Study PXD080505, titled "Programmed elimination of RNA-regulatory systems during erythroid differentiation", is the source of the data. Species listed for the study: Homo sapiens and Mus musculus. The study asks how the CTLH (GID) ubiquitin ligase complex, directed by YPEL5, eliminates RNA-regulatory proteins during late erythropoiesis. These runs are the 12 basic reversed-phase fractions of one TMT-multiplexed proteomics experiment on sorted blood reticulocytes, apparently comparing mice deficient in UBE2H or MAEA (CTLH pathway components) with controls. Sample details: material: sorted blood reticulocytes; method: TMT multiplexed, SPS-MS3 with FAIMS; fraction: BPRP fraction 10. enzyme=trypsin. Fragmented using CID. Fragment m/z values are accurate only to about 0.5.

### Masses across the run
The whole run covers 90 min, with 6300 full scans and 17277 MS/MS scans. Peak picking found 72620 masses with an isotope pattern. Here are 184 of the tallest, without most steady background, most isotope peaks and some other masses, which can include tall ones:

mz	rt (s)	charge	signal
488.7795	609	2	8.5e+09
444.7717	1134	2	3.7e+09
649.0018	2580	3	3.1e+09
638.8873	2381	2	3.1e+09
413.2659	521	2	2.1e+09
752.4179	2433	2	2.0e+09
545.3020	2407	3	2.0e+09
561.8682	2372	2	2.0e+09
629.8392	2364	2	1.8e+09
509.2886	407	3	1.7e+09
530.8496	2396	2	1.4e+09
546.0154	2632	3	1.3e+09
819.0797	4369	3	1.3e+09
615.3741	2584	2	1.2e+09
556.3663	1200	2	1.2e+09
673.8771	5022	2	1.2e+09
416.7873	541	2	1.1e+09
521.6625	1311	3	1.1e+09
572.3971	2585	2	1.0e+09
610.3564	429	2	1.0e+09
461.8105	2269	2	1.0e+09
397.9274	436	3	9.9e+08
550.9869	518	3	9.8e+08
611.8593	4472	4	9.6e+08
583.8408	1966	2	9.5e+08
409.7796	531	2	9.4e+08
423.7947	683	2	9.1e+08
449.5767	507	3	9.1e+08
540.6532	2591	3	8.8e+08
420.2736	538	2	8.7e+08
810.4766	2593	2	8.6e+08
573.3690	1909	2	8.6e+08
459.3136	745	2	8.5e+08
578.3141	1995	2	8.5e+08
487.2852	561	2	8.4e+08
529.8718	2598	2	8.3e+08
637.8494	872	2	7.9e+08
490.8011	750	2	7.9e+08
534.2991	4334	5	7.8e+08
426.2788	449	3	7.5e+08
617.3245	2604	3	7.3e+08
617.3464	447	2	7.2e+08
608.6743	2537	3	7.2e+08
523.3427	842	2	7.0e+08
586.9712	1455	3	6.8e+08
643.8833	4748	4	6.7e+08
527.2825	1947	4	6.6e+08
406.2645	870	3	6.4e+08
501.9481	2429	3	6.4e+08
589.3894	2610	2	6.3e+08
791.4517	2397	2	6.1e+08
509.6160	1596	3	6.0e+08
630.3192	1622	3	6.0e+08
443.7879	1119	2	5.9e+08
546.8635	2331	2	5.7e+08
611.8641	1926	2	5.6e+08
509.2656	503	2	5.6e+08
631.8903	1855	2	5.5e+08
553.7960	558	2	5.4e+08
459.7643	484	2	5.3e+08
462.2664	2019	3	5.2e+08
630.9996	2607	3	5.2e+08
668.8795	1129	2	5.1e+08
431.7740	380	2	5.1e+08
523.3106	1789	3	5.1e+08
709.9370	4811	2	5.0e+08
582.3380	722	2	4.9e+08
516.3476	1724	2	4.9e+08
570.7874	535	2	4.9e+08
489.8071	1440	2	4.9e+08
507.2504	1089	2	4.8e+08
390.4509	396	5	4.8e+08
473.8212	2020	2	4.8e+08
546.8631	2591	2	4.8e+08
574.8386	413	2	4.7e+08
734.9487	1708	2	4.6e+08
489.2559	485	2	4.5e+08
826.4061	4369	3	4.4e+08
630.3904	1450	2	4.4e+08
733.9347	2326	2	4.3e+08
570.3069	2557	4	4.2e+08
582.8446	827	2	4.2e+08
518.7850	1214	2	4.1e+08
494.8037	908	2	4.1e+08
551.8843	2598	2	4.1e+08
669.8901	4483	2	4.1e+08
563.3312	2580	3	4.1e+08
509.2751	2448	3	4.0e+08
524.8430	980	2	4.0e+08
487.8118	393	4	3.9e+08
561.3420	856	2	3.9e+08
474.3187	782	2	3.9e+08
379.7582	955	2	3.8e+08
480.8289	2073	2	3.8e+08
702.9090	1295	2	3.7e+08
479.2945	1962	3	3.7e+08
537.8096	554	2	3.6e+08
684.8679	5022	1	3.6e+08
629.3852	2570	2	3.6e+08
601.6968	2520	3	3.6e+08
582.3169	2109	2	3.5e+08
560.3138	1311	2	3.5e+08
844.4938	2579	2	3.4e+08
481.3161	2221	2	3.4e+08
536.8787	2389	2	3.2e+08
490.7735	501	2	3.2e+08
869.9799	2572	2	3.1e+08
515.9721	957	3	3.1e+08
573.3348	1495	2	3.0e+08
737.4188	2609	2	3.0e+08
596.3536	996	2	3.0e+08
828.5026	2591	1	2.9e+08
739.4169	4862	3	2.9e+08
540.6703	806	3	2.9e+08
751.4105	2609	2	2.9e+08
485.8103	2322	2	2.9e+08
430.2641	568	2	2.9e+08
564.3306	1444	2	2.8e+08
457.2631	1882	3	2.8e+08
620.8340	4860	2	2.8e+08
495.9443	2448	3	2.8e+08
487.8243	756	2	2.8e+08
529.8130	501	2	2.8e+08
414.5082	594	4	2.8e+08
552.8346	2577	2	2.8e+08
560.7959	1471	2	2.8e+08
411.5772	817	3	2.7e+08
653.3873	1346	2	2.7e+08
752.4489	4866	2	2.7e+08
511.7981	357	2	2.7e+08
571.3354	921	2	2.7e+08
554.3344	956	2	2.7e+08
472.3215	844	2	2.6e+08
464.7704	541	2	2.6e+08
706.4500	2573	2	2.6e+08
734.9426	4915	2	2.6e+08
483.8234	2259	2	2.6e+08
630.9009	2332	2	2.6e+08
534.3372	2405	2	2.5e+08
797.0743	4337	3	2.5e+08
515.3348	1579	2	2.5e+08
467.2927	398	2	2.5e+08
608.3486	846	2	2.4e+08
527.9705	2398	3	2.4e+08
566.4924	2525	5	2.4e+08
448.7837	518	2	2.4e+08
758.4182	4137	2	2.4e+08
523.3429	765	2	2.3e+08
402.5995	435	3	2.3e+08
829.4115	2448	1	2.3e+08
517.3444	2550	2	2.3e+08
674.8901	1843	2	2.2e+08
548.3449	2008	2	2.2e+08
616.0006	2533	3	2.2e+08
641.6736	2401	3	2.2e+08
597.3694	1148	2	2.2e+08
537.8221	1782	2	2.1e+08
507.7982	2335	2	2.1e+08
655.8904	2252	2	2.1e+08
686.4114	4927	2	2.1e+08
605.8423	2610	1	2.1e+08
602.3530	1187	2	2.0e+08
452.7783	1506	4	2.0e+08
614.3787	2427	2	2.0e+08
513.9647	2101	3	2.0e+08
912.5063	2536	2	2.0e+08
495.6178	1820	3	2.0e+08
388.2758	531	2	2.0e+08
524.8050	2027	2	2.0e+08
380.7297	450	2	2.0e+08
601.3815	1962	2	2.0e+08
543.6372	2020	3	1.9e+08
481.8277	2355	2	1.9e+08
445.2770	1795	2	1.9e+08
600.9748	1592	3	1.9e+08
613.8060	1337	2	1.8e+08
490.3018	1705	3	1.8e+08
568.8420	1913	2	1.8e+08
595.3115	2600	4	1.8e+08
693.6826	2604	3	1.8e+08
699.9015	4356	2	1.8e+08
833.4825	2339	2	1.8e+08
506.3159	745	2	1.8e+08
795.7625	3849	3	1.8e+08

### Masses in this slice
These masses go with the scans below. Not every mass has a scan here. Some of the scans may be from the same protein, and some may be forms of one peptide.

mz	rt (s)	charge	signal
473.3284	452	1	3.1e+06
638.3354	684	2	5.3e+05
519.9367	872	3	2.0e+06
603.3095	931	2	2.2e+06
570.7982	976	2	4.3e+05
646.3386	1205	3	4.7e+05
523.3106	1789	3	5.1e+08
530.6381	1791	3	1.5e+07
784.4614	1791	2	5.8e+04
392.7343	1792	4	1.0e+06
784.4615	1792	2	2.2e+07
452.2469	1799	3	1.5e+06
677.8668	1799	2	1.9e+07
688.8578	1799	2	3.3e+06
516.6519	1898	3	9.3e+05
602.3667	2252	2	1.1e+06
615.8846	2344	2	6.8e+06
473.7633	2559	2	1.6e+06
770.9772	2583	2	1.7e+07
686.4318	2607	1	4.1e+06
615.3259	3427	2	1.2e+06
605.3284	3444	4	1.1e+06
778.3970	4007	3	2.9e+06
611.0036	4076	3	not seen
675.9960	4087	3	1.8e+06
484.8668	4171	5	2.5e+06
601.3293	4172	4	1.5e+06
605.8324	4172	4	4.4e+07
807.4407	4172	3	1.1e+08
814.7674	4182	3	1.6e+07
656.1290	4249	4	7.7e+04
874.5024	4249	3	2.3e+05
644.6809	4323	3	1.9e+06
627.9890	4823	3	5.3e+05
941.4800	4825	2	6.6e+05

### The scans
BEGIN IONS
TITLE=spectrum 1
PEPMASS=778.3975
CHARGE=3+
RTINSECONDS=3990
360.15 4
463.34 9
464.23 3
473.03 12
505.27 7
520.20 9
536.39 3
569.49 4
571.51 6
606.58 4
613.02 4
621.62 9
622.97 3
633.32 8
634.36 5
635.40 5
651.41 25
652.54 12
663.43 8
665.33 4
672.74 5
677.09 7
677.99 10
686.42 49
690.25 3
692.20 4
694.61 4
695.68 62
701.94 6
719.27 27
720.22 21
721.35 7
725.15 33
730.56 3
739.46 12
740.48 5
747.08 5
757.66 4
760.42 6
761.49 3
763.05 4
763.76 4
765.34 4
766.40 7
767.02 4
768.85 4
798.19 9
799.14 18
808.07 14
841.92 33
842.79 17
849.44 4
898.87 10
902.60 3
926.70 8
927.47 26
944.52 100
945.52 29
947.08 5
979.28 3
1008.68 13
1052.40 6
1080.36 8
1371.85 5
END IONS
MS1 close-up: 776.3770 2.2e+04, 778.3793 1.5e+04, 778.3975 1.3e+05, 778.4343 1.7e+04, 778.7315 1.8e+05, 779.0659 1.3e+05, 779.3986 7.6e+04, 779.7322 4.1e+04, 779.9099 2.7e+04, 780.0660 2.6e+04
Peak assignments: none made
ID: unassigned

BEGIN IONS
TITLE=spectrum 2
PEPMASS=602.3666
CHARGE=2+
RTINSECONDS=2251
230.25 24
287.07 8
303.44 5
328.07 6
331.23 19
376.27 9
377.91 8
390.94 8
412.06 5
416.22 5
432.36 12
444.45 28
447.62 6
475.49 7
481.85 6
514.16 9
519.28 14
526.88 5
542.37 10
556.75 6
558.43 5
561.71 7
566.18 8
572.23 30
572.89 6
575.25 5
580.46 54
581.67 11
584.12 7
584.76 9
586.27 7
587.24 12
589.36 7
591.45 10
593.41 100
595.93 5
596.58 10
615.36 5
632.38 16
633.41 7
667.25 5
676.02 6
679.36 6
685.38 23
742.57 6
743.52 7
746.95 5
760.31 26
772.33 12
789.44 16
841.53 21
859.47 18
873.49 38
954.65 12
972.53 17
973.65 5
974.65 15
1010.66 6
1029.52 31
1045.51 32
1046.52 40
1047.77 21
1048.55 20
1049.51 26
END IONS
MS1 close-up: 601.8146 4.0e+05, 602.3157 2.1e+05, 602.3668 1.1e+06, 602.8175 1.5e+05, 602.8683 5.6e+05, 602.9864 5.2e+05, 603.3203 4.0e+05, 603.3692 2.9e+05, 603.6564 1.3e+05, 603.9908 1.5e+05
Peak assignments: y4 (432.36) | y5 (519.28) | y6 (632.38) | y7 (760.31) | y8 (873.49) | b1 (331.23) | b3 (572.23) | b4 (685.38) | b5 (772.33) | b6 (859.47) | b7 (972.53) | b8 (1029.52) | y3-NH3 (328.07) | y6-NH3 (615.36) | b6-H2O (841.53) | b7-H2O (954.65) | a2 (416.22) | prec-H2O++ (593.41) | y6 isotope (633.41) | b7 isotope (973.65)
ID: [TMT6plex]-TIQISSLGR [very strong, 99%]
Protein: Alpha-galactosidase A (Gla, P51569)

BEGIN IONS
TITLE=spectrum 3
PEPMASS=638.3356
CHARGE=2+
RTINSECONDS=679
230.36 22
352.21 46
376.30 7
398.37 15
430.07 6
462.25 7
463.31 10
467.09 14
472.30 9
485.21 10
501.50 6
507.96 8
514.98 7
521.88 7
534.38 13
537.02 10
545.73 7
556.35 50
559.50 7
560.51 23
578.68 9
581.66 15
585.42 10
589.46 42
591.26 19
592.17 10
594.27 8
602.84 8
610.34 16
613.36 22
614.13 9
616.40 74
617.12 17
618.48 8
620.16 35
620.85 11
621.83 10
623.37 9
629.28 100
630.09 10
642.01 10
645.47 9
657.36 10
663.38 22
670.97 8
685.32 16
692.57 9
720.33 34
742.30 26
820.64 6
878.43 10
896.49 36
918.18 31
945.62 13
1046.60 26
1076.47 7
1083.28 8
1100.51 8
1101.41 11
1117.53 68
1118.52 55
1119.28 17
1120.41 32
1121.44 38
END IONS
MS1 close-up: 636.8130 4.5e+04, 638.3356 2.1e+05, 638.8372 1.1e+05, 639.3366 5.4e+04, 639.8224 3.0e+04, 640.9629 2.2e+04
Peak assignments: y1 (376.30) | y2 (463.31) | y3 (534.38) | y4 (663.38) | y6 (945.62) | b2 (462.25) | b3 (613.36) | b4 (742.30) | a3 (585.42) | prec-H2O++ (629.28)
ID: [TMT6plex]-TMEEASK[TMT6plex] plus a sodium ion in place of a proton (+21.982 Da), site not determined [moderate, 75%]
Protein: Glycylpeptide N-tetradecanoyltransferase 1 (Nmt1, O70310), if the peptide is right

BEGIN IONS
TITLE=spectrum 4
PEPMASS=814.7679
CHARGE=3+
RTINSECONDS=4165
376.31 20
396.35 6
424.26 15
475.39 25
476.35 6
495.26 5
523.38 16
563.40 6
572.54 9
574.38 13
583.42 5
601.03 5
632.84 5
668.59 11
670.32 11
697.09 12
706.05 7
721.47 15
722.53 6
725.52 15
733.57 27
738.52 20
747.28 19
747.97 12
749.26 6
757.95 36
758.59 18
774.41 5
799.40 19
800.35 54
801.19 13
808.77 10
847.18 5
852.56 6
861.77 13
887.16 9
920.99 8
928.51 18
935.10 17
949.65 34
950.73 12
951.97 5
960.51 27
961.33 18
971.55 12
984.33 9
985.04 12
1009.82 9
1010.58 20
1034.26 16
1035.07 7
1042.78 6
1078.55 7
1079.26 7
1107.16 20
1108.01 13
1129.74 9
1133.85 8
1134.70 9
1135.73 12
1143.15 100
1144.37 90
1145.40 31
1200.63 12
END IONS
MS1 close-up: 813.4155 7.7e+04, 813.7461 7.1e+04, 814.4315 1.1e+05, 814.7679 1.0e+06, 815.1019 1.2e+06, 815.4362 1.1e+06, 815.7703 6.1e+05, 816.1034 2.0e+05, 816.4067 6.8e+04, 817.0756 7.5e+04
Peak assignments: none made
ID: not identified

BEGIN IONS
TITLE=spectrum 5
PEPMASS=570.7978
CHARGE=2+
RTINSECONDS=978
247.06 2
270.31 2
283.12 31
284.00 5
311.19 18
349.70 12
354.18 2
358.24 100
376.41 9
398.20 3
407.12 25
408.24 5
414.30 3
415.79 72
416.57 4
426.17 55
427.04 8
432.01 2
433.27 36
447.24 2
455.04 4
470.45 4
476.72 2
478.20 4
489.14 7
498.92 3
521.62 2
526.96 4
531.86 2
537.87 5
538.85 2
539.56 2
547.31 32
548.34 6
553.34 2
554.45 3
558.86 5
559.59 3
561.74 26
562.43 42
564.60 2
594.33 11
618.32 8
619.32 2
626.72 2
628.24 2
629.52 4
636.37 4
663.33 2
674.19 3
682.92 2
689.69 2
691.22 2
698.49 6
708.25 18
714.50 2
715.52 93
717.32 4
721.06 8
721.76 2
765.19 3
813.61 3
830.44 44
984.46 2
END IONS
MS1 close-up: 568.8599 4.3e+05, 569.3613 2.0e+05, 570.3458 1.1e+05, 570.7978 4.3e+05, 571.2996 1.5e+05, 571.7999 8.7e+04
Peak assignments: y1 (376.41) | y2 (433.27) | y3 (547.31) | y4 (618.32) | y5 (715.52) | y6 (830.44) | y6++ (415.79) | b2 (311.19) | b3 (426.17) | b5 (594.33) | b6 (708.25) | y5-NH3 (698.49) | b6-NH3 (691.22) | a2 (283.12) | a3 (398.20) | y1-H2O or y5++ (358.24) | prec-H2O++ (561.74) | b3 isotope (427.04) | y3 isotope (548.34) | y4 isotope (619.32)
ID: YFDPANGK[TMT6plex] [very strong, 99%]
Protein: Elongation factor 2 (Eef2, P58252)

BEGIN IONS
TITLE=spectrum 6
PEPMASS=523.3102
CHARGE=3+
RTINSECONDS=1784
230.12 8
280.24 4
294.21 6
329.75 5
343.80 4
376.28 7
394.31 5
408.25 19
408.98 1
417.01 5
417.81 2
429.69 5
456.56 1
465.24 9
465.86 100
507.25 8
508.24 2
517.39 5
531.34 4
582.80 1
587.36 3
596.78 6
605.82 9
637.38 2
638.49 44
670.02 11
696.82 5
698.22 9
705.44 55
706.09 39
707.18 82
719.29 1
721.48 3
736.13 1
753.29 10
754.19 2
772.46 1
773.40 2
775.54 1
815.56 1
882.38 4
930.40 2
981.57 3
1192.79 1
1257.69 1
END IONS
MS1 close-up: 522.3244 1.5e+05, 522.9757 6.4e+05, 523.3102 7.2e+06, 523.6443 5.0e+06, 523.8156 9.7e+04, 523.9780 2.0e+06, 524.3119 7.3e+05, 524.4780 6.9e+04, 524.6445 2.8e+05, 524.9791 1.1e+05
Peak assignments: y1 (376.28) | y2 (507.25) | y3 (638.49) | y4 (753.29) | y5 (882.38) | y6 (981.57) | b1 (587.36) | b1++ (294.21) | b2++ (343.80) | b3++ (408.25) | b4 (930.40) | b4++ (465.86) | b5++ (531.34) | b6++ (596.78) | prec-H2O+++ (517.39) | y2 isotope (508.24) | y4 isotope (754.19)
ID: [TMT6plex]-K[TMT6plex]VEDMMK[TMT6plex] [very strong, 99%]
Protein: Elongation factor 2 (Eef2, P58252)

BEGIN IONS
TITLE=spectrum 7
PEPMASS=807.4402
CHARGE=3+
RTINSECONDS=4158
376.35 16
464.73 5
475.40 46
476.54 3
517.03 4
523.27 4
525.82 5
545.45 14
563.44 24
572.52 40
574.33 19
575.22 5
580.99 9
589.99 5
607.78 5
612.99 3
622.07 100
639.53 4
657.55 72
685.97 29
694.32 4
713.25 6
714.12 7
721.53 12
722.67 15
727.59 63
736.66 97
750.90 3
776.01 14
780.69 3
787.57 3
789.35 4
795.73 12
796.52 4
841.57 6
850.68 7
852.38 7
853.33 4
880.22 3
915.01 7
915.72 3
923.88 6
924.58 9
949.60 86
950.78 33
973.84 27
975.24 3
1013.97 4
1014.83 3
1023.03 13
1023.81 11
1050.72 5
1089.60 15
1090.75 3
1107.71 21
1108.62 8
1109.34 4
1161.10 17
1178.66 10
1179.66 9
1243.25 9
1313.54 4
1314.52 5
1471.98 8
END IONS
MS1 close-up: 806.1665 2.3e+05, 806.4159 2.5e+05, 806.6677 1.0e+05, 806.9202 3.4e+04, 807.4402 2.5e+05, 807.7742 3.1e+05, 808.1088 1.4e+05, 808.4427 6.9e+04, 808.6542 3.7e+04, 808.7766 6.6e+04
Peak assignments: y1 (376.35) | y2 (475.40) | y3 (574.33) | y4 (721.53) | y6 (949.60) | y7 (1050.72) | y7++ (525.82) | y8 (1107.71) | y9 (1178.66) | y9++ (589.99) | y10++ (639.53) | b3 (523.27) | b8++ (572.52) | b9++ (622.07) | b10++ (657.55) | b11++ (685.97) | b12++ (736.66) | b14++ (850.68) | b16++ (973.84) | b17++ (1023.03) | y8-H2O (1089.60) | y9-H2O++ (580.99) | b8-H2O++ (563.44) | b9-H2O++ (612.99) | b12-H2O++ (727.59) | b13-H2O++ (776.01) | b14-H2O++ (841.57) | b15-H2O++ (915.01) | y2 isotope (476.54) | y3 isotope (575.22) | y6 isotope (950.78) | y8 isotope (1108.62)
ID: [TMT6plex]-GHVFEESQVAGTPMFVVK[TMT6plex] [very strong, 99%]
Protein: Elongation factor 2 (Eef2, P58252)

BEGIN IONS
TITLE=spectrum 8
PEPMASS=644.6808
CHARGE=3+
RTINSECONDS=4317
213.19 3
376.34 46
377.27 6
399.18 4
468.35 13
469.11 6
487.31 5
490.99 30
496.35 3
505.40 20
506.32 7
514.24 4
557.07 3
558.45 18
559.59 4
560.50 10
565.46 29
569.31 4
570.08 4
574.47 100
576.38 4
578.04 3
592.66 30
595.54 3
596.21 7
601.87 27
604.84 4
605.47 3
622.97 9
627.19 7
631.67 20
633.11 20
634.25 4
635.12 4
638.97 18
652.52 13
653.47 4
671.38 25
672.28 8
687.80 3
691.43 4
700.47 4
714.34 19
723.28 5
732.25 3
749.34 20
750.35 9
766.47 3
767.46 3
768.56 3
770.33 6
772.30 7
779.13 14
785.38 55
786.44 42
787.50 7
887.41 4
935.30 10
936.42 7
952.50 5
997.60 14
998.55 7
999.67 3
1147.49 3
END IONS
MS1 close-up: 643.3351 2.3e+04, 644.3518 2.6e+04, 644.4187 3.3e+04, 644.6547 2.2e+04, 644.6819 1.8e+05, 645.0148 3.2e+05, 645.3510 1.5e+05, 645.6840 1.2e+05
Peak assignments: y1 (376.34) | y2 (505.40) | y3 (652.52) | y4 (749.34) | y5 (935.30) | y5++ (468.35) | y7 (1147.49) | y7++ (574.47) | y8++ (631.67) | y9++ (687.80) | b3 (558.45) | b4 (671.38) | b5 (785.38) | b7 (997.60) | b8++ (592.66) | b10++ (714.34) | y2-H2O (487.31) | y7-H2O++ (565.46) | b5-H2O (767.46) | b11++ or y11-H2O++ (779.13) | prec-H2O+++ (638.97) | y1 isotope (377.27) | y2 isotope (506.32) | b3 isotope (559.59) | b4 isotope (672.28) | y4 isotope (750.35) | y5 isotope (936.42) | b7 isotope (998.55)
ID: [TMT6plex]-QSIINPDWN[Ammonia-loss]FEK[TMT6plex] [moderate, 75%]
Protein: Vesicle-fusing ATPase (Nsf, P46460), if the peptide is right

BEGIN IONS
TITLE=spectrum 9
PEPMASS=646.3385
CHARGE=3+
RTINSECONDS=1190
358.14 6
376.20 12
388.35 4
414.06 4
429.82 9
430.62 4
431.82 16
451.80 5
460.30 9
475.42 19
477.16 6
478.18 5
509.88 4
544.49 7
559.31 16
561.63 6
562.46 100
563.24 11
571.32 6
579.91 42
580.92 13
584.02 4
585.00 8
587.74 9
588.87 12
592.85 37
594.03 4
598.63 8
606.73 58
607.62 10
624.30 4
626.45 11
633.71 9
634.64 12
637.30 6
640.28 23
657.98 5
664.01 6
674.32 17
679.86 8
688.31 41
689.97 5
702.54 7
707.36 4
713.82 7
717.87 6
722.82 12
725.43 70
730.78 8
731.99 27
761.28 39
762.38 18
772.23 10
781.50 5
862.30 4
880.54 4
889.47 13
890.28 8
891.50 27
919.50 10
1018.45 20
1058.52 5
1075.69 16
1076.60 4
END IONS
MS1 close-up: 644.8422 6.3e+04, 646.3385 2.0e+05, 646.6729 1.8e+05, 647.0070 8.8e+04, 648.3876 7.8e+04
Peak assignments: y1 (376.20) | y2 (475.42) | y3 (562.46) | y4 (725.43) | y6 (919.50) | y8++ (588.87) | y10++ (689.97) | b3 (559.31) | b5 (761.28) | b6 (889.47) | b7 (1018.45) | b7++ (509.88) | b8 (1075.69) | b9++ (606.73) | b10++ (688.31) | b11++ (731.99) | b12++ (781.50) | y4-H2O (707.36) | y8-H2O++ (579.91) | b8-NH3 (1058.52) | b11-H2O++ (722.82) | y6++ or y10+++ (460.30) | b5 isotope (762.38) | b6 isotope (890.28) | b8 isotope (1076.60)
ID: [TMT6plex]-SLESDQEGHYSVK[TMT6plex] [very strong, 99%]
Protein: FERM domain-containing protein 4A (Frmd4a, Q8BIE6)

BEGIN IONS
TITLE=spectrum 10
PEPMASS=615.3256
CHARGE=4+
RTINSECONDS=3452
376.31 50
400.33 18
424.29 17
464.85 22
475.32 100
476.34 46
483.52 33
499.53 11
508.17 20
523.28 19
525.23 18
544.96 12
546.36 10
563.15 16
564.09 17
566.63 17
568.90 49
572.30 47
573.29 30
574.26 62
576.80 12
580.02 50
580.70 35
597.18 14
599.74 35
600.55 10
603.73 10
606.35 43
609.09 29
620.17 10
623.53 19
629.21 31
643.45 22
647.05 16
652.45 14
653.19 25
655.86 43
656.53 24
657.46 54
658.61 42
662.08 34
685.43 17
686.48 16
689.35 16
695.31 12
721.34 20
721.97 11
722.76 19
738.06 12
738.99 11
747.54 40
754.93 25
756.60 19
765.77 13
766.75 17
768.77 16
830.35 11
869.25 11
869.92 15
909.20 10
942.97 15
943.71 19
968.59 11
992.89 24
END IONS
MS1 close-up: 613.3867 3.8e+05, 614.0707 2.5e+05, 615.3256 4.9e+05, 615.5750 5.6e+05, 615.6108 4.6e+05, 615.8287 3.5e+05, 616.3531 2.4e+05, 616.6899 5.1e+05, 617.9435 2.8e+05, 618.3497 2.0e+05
Peak assignments: none made
ID: unidentified

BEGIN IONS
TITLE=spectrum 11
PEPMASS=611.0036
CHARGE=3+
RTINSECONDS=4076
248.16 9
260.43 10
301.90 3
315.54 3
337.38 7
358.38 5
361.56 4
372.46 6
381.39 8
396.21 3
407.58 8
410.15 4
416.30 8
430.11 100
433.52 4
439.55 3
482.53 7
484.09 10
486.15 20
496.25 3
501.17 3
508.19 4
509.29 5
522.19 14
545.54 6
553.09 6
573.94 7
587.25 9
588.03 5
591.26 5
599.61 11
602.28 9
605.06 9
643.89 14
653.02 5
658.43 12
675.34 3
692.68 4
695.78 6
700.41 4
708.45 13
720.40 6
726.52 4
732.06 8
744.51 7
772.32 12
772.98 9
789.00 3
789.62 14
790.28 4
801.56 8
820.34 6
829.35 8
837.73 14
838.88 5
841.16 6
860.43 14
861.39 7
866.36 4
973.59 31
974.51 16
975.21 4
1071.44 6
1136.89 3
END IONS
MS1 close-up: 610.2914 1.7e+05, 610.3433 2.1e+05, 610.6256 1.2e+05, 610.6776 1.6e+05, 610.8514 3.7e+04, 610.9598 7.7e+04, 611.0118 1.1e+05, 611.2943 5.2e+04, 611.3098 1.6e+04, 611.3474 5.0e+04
Peak assignments: y3 (416.30) | y5 (658.43) | y7 (860.43) | y8 (973.59) | b6++ (486.15) | b7++ (522.19) | b8++ (587.25) | b9++ (643.89) | b10++ (708.45) | b11++ (772.32) | b4-NH3 (726.52) | prec-H2O+++ (605.06) | y7 isotope (861.39) | y8 isotope (974.51)
ID: [TMT6plex]-DRELDIAMIEQLR [very strong, 99%]
Protein: Leucine-rich repeat and calponin homology domain-containing protein 1 (Lrch1, P62046)

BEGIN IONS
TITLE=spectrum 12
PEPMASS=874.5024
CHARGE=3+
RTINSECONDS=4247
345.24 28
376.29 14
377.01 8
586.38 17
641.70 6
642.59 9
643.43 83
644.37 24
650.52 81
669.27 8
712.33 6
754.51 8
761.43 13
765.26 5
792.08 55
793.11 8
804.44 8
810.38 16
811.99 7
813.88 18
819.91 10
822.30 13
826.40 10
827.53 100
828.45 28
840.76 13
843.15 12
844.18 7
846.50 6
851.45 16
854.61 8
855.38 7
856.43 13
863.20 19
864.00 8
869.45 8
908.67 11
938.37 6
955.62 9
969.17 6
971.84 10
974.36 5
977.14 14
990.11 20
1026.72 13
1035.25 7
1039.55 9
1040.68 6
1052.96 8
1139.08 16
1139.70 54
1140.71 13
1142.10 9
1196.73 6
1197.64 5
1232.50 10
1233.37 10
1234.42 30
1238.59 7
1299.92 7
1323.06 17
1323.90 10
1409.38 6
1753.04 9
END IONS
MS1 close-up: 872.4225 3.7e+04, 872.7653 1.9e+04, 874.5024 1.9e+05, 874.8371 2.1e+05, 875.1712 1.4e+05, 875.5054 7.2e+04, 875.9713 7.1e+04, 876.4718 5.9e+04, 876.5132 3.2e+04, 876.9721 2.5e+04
Peak assignments: y1 (376.29) | y3 (586.38) | y4 (643.43) | y6 (869.45) | y8 (1039.55) | y12++ (840.76) | y14++ (977.14) | y17++ (1139.08) | b1 (345.24) | b4 (669.27) | b7 (1299.92) | b7++ (650.52) | b10++ (792.08) | b11++ (827.53) | b12 (1753.04) | b14++ (990.11) | y5-H2O (754.51) | y6-H2O (851.45) | y4 isotope (644.37) | y8 isotope (1040.68)
ID: [TMT6plex]-DPLNWSK[TMT6plex]PGEAVPEGPLK[TMT6plex] [very strong, 99%]
Protein: Elongator complex protein 5 (Elp5, Q99L85)

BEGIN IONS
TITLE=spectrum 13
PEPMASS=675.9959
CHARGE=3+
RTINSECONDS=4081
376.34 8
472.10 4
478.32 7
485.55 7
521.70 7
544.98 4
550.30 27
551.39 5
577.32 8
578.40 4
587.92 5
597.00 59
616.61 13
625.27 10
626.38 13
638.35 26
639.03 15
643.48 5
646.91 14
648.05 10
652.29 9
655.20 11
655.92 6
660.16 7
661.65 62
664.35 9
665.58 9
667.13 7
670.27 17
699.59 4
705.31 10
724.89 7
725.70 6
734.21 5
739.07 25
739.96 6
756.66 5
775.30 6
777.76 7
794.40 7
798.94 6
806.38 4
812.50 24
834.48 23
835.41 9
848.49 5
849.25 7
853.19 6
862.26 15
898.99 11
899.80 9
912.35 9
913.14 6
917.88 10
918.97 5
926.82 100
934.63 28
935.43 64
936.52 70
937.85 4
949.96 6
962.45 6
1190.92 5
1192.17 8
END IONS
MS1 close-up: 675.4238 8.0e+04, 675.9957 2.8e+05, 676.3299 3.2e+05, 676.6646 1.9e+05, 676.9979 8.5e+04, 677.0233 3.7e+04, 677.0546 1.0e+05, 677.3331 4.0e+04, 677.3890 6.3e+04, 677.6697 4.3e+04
Peak assignments: none made
ID: unidentified

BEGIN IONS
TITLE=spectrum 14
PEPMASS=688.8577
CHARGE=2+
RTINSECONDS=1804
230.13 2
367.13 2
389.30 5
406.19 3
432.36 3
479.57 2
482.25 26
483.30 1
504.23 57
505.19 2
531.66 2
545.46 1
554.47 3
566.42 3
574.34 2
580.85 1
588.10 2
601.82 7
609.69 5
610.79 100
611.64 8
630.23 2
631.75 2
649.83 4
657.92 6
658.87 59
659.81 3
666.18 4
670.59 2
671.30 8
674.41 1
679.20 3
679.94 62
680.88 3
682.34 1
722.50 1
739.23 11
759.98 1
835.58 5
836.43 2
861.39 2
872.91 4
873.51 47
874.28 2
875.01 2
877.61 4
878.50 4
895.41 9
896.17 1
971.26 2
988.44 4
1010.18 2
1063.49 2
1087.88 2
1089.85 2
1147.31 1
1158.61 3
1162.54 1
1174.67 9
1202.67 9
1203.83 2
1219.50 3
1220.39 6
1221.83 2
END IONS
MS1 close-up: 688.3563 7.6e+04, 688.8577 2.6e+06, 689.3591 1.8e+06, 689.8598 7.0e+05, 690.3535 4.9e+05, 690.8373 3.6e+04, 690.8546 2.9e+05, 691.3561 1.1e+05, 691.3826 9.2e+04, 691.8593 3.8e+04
Peak assignments: y4 (566.42) | y7 (873.51) | b1 (367.13) | b2 (504.23) | b8 (1202.67) | a8 (1174.67) | prec-H2O++ (679.94) | b2 isotope (505.19) | b8 isotope (1203.83)
ID: [TMT6plex]-HDLGHFMLR, carrying a sodium ion in place of a proton (+21.982 Da) at an undetermined site [strong, 90%]
Protein: Flavin reductase (NADPH) (Blvrb, Q923D2)

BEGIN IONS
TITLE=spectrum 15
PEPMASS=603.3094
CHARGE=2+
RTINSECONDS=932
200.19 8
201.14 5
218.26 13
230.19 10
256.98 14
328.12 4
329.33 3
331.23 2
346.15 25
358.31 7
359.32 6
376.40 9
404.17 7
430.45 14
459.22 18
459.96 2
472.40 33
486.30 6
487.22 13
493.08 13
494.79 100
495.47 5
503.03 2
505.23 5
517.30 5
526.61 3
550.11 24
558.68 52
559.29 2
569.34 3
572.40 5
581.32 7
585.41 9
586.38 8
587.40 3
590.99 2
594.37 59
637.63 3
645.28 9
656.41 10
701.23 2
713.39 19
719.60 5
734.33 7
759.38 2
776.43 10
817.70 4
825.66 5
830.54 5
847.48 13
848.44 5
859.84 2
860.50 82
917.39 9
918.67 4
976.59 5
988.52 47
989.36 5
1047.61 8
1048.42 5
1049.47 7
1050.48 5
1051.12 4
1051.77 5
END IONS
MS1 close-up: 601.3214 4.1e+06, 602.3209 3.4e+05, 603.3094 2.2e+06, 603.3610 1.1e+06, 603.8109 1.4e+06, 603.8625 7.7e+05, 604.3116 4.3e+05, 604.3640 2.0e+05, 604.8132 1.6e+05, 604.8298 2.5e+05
Peak assignments: y2 (218.26) | y4 (346.15) | y5 (493.08) | y6 (550.11) | y8 (734.33) | b1 (358.31) | b2 (472.40) | b3 (569.34) | b4 (656.41) | b5 (713.39) | b6 (860.50) | b7 (917.39) | b8 (988.52) | y2-H2O (200.19) | y4-H2O (328.12) | y9-H2O (830.54) | prec-H2O++ (594.37) | b8 isotope (989.36)
ID: [TMT6plex]-QNPSGFGAQA [very strong, 99%]
Protein: UDP-glucose 4-epimerase (Gale, Q8R059)

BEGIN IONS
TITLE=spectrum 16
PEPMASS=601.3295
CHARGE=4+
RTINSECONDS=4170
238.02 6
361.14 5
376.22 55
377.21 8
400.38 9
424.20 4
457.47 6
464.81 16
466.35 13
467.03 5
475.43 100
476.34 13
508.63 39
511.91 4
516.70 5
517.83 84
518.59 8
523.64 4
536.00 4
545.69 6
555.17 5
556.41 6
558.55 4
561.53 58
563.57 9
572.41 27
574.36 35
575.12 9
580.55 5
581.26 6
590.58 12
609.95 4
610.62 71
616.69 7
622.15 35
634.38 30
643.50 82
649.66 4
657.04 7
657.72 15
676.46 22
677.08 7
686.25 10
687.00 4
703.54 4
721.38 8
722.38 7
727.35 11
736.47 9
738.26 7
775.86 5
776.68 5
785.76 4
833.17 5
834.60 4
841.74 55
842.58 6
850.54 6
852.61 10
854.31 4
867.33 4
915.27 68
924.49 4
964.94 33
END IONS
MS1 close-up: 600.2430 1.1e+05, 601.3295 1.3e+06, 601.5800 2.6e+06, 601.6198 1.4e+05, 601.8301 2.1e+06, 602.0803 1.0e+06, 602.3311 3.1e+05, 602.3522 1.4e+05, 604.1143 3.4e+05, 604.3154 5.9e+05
Relative to scan 7, this peptide measures about 18.01 Da lighter. The peaks in common include scan 7's b9++, b10++, y1, y2, y3 and y4. Moved by the same mass, divided by the ion's charge: scan 7's b12++ to 727.35, b14++ to 841.74, b16++ to 964.94.
Peak assignments: y1 (376.22) | y2 (475.43) | y3 (574.36) | y4 (721.38) | y5 (852.61) | b2 (424.20) | b5++ (400.38) | b6++ (464.81) | b7++ (508.63) | b9++ (622.15) | b10++ (657.72) | b12++ (727.35) | b13++ (775.86) | b14++ (841.74) | b15++ (915.27) | b16++ (964.94) | y3-H2O (556.41) | b8++ or y9-NH3++ (572.41) | b11++ or y11-NH3++ (686.25) | y1 isotope (377.21) | y2 isotope (476.34)
ID: [TMT6plex]-GHVFEESQVAGT[Dehydrated]PMFVVK[TMT6plex] [moderate, 75%]
Protein: Elongation factor 2 (Eef2, P58252), if the peptide is right

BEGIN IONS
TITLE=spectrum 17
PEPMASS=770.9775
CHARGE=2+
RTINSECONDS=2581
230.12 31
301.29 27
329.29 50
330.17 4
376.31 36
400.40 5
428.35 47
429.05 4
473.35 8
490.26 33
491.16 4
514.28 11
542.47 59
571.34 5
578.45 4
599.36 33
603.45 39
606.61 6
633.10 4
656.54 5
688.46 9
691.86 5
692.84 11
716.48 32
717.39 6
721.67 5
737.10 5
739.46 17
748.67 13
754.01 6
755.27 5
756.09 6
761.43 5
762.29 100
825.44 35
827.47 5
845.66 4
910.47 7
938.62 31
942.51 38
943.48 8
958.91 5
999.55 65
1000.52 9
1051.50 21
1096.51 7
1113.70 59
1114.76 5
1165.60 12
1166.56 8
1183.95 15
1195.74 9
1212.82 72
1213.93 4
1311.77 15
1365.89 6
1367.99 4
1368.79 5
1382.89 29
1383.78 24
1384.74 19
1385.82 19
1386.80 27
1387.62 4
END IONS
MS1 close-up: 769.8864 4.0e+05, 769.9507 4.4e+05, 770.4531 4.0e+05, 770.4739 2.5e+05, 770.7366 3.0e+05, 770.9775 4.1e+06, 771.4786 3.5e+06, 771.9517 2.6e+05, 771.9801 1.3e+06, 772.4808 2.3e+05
Peak assignments: y1 (376.31) | y2 (490.26) | y3 (603.45) | y4 (716.48) | y5 (845.66) | y6 (942.51) | y7 (999.55) | y8 (1113.70) | y9 (1212.82) | b1 (329.29) | b2 (428.35) | b3 (542.47) | b4 (599.36) | b6 (825.44) | b7 (938.62) | b9 (1165.60) | y2-NH3 (473.35) | y5-H2O (827.47) | y9-NH3 (1195.74) | a1 (301.29) | a2 (400.40) | a3 (514.28) | a4 (571.34) | prec-H2O++ (762.29) | y2 isotope (491.16) | y4 isotope (717.39) | y6 isotope (943.48) | y7 isotope (1000.52) | y8 isotope (1114.76) | b9 isotope (1166.56) | y9 isotope (1213.93)
ID: [TMT6plex]-VVNGPEILNK[TMT6plex] [very strong, 99%]
Protein: Vesicle-fusing ATPase (Nsf, P46460)

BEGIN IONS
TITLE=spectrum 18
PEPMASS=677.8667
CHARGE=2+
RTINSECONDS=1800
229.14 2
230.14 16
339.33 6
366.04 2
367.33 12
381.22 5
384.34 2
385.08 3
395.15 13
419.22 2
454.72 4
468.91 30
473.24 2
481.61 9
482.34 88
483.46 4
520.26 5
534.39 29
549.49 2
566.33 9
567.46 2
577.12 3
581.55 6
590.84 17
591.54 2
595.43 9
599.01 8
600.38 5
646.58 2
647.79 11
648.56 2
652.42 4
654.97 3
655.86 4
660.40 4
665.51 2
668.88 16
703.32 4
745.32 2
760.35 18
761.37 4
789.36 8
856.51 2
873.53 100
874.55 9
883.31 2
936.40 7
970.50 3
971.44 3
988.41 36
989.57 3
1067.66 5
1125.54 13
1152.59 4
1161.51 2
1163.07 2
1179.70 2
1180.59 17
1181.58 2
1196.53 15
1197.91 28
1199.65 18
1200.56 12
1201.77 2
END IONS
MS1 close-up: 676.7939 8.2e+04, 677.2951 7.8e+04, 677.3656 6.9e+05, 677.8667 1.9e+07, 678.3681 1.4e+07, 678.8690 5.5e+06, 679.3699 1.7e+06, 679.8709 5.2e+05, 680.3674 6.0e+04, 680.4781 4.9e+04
Against scan 14, the neutral mass is about 21.98 Da lighter. Shared peaks include that scan's b1, y4 and y7. Shifted by that mass: scan 14's b2 to 482.34, b8 to 1180.59.
Peak assignments: y3 (419.22) | y4 (566.33) | y5 (703.32) | y6 (760.35) | y7 (873.53) | y8 (988.41) | b1 (367.33) | b2 (482.34) | b3 (595.43) | b4 (652.42) | b5 (789.36) | b5++ (395.15) | b6 (936.40) | b6++ (468.91) | b7 (1067.66) | b7++ (534.39) | b8 (1180.59) | b8++ (590.84) | y8-H2O (970.50) | y8-NH3 (971.44) | a1 (339.33) | a8 (1152.59) | prec-H2O++ (668.88) | b2 isotope (483.46) | y6 isotope (761.37) | y7 isotope (874.55) | y8 isotope (989.57) | b8 isotope (1181.58)
ID: [TMT6plex]-HDLGHFMLR [very strong, 99%]
Protein: Flavin reductase (NADPH) (Blvrb, Q923D2)

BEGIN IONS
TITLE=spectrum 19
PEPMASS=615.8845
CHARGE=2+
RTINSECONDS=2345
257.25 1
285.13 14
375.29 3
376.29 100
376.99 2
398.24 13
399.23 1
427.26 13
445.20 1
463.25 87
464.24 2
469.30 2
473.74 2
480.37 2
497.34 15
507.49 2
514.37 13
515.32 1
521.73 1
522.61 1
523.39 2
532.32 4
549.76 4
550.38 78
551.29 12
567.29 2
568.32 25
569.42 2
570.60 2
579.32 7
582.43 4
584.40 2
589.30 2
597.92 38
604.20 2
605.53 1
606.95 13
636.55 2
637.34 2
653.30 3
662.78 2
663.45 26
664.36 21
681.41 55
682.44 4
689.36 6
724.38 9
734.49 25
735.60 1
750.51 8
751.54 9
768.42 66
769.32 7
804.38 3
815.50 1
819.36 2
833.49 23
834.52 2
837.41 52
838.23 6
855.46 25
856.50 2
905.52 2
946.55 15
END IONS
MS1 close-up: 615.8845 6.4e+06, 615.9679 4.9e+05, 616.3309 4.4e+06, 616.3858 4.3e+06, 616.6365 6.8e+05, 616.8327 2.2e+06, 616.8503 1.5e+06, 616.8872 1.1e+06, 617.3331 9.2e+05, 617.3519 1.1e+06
Peak assignments: y1 (376.29) | y2 (463.25) | y3 (550.38) | y4 (663.45) | y5 (734.49) | y6 (833.49) | y7 (946.55) | y7++ (473.74) | y8++ (523.39) | b3 (285.13) | b4 (398.24) | b5 (497.34) | b6 (568.32) | b7 (681.41) | b8 (768.42) | b9 (855.46) | y3-H2O (532.32) | y8-H2O++ (514.37) | b8-H2O (750.51) | b9-H2O (837.41) | a5 (469.30) | prec-H2O++ (606.95) | b4 isotope (399.23) | y2 isotope (464.24) | b6 isotope (569.42) | b7 isotope (682.44) | y5 isotope (735.60) | b8 isotope (769.32) | y6 isotope (834.52) | b9-H2O isotope (838.23) | b9 isotope (856.50)
ID: NAVIVALSSK[TMT6plex] [very strong, 99%]
Protein: Ubiquitin-conjugating enzyme E2 K (Ube2k, P61087)

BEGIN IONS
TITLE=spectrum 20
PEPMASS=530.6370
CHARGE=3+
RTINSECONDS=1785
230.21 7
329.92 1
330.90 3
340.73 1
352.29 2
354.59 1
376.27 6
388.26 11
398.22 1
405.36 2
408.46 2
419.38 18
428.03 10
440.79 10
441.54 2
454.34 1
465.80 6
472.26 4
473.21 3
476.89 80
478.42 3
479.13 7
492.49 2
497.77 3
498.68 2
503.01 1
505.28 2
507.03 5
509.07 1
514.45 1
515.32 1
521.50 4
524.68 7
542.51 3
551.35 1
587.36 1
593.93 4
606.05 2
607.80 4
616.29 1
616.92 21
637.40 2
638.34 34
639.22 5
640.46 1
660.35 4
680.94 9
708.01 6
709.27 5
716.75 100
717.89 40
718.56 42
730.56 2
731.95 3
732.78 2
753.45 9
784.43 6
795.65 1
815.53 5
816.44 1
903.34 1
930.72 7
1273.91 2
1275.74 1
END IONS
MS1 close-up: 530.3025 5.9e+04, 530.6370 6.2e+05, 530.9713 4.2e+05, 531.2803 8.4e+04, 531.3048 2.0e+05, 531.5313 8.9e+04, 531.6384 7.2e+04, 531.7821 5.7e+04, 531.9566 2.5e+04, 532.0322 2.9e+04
Peak assignments: none made
ID: not identified

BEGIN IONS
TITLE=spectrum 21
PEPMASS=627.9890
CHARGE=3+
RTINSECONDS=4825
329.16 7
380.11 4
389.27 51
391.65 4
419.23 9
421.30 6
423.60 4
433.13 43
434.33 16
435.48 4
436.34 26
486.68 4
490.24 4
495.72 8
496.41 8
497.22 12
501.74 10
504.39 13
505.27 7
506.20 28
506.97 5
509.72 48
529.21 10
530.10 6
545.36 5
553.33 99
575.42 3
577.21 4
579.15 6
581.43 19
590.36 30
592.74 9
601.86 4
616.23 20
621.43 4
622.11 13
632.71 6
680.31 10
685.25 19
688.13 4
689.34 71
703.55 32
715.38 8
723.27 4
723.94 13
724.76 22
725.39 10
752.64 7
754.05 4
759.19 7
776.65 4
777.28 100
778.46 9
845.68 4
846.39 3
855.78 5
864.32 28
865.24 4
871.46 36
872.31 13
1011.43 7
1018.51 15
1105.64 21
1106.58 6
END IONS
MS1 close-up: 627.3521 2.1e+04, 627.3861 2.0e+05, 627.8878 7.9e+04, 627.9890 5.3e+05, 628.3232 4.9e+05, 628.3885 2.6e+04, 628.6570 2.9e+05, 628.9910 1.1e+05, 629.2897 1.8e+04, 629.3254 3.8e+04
Peak assignments: y3 (419.23) | y4 (579.15) | y5 (680.31) | y6 (777.28) | y6++ (389.27) | y7 (864.32) | y7++ (433.13) | y8 (1011.43) | y8++ (506.20) | y10++ (590.36) | b2 (529.21) | b3 (616.23) | b4 (703.55) | b6 (871.46) | b6++ (436.34) | b7 (1018.51) | b7++ (509.72) | b8 (1105.64) | b8++ (553.33) | b9++ (601.86) | y8-H2O++ (497.22) | y10-H2O++ (581.43) | b4-H2O (685.25) | b9-H2O++ (592.74) | prec-H2O+++ (622.11) | y6 isotope (778.46) | y7 isotope (865.24) | b6 isotope (872.31) | b8 isotope (1106.58)
ID: [TMT6plex]-LWSSPAFSPTC[Carbamidomethyl]PFR [very strong, 99%]
Protein: C-myc promoter-binding protein (DENND4A, Q7Z401, Homo sapiens)

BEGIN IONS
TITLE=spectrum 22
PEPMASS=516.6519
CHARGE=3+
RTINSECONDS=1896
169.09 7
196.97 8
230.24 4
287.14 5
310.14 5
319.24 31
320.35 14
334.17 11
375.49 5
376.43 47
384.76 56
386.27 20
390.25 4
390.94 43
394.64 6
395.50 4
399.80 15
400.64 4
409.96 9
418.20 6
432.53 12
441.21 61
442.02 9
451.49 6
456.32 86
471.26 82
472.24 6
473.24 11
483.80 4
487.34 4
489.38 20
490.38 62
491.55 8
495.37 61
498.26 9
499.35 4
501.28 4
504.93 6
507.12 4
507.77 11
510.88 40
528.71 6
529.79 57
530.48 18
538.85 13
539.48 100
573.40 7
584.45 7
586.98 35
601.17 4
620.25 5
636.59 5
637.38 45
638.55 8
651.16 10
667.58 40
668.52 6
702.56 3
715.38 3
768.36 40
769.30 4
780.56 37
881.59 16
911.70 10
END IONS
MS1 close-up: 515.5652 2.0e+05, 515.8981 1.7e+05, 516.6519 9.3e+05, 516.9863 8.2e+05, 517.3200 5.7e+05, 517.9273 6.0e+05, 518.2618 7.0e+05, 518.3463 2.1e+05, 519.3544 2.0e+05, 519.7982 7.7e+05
Peak assignments: y1 (376.43) | y2 (490.38) | y3 (637.38) | y3++ (319.24) | y4 (768.36) | y4++ (384.76) | y5 (881.59) | y5++ (441.21) | y7++ (539.48) | b2 (471.26) | b4 (667.58) | b4++ (334.17) | b5 (780.56) | b5++ (390.94) | b6 (911.70) | b6++ (456.32) | b7++ (529.79) | b8++ (586.98) | y2-NH3 (473.24) | prec-H2O+++ (510.88) | b2 isotope (472.24) | y2 isotope (491.55) | y3 isotope (638.55) | b4 isotope (668.52) | y4 isotope (769.30)
ID: IK[TMT6plex]PVLMM[Oxidation]NK[TMT6plex] [very strong, 99%]
Protein: Elongation factor 2 (Eef2, P58252)

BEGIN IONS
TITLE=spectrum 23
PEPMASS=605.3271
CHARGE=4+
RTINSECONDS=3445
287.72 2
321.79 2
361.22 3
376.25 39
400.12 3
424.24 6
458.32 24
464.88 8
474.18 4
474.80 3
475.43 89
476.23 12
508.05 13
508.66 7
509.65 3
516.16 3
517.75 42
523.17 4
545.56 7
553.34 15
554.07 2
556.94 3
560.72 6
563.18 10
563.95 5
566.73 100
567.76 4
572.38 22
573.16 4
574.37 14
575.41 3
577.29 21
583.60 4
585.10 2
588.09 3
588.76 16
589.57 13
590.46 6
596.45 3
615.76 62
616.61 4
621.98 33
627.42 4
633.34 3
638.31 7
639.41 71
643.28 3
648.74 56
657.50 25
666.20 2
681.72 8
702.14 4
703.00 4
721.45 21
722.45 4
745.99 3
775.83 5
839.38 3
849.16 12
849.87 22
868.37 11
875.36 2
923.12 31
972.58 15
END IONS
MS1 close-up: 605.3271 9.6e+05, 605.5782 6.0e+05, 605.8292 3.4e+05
Compared with scan 7, the neutral mass is about 2.02 Da lighter. Shared peaks include that scan's b8++, b9++, b10++, y1, y2, y3 and y4.
Peak assignments: y1 (376.25) | y2 (475.43) | y3 (574.37) | y3++ (287.72) | y4 (721.45) | y5 (868.37) | y8++ (553.34) | y9++ (588.76) | y10++ (638.31) | y12++ (745.99) | b2 (424.24) | b8++ (572.38) | b9++ (621.98) | b10++ (657.50) | b13++ (775.83) | b14++ (849.87) | b15++ (923.12) | b16++ (972.58) | y2-NH3 (458.32) | y3 isotope (575.41) | y4 isotope (722.45)
ID: [TMT6plex]-GHVFEESQVAGT[Dehydrated]PM[Oxidation]FVVK[TMT6plex] [moderate, 80%]
Protein: Elongation factor 2 (Eef2, P58252), if the peptide is right

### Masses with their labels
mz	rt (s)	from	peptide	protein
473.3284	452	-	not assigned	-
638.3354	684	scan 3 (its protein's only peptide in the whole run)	[TMT6plex]-TMEEASK[TMT6plex], carrying a sodium ion in place of a proton (+21.982 Da) at an undetermined site (uncertain)	Nmt1, if the peptide is right (rests on one peptide)
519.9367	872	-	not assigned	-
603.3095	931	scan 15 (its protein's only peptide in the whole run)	[TMT6plex]-QNPSGFGAQA	Gale (rests on one peptide)
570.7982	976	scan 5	YFDPANGK[TMT6plex]	Eef2
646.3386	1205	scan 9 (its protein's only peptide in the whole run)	[TMT6plex]-SLESDQEGHYSVK[TMT6plex]	Frmd4a (rests on one peptide)
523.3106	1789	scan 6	[TMT6plex]-K[TMT6plex]VEDMMK[TMT6plex]	Eef2
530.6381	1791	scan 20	not assigned	-
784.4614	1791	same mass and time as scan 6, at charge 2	[TMT6plex]-K[TMT6plex]VEDMMK[TMT6plex]	Eef2
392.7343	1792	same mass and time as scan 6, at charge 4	[TMT6plex]-K[TMT6plex]VEDMMK[TMT6plex]	Eef2
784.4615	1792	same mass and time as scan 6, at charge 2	[TMT6plex]-K[TMT6plex]VEDMMK[TMT6plex]	Eef2
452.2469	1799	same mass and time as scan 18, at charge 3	[TMT6plex]-HDLGHFMLR	Blvrb
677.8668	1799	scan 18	[TMT6plex]-HDLGHFMLR	Blvrb
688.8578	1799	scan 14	[TMT6plex]-HDLGHFMLR, carrying a sodium ion in place of a proton (+21.982 Da) at an undetermined site	Blvrb
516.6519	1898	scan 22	IK[TMT6plex]PVLMM[Oxidation]NK[TMT6plex]	Eef2
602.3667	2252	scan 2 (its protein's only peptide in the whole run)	[TMT6plex]-TIQISSLGR	Gla (rests on one peptide)
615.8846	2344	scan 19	NAVIVALSSK[TMT6plex]	Ube2k
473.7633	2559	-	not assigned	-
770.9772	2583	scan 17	[TMT6plex]-VVNGPEILNK[TMT6plex]	Nsf
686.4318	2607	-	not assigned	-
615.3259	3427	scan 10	not assigned	-
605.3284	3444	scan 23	[TMT6plex]-GHVFEESQVAGT[Dehydrated]PM[Oxidation]FVVK[TMT6plex] (uncertain)	Eef2, if the peptide is right
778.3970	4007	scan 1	not assigned	-
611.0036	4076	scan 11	[TMT6plex]-DRELDIAMIEQLR	Lrch1
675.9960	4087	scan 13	not assigned	-
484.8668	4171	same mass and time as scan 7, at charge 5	[TMT6plex]-GHVFEESQVAGTPMFVVK[TMT6plex]	Eef2
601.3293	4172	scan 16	[TMT6plex]-GHVFEESQVAGT[Dehydrated]PMFVVK[TMT6plex] (uncertain)	Eef2, if the peptide is right
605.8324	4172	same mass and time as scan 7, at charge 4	[TMT6plex]-GHVFEESQVAGTPMFVVK[TMT6plex]	Eef2
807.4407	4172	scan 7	[TMT6plex]-GHVFEESQVAGTPMFVVK[TMT6plex]	Eef2
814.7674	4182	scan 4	not assigned	-
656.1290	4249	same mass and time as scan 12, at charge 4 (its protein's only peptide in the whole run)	[TMT6plex]-DPLNWSK[TMT6plex]PGEAVPEGPLK[TMT6plex]	Elp5 (rests on one peptide)
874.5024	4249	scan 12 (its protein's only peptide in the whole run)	[TMT6plex]-DPLNWSK[TMT6plex]PGEAVPEGPLK[TMT6plex]	Elp5 (rests on one peptide)
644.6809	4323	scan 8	[TMT6plex]-QSIINPDWN[Ammonia-loss]FEK[TMT6plex] (uncertain)	Nsf, if the peptide is right
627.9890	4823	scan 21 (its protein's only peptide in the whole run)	[TMT6plex]-LWSSPAFSPTC[Carbamidomethyl]PFR	DENND4A (rests on one peptide)
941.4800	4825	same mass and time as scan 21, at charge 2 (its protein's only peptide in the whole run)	[TMT6plex]-LWSSPAFSPTC[Carbamidomethyl]PFR	DENND4A (rests on one peptide)

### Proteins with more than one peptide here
- Scans 5, 6, 7 and 22: 4 peptides of Elongation factor 2 (Eef2, P58252). These scans cover residues 151-159, 252-258, 265-272 and 768-785 of its 858 residues. Scans 16 and 23 may belong here too.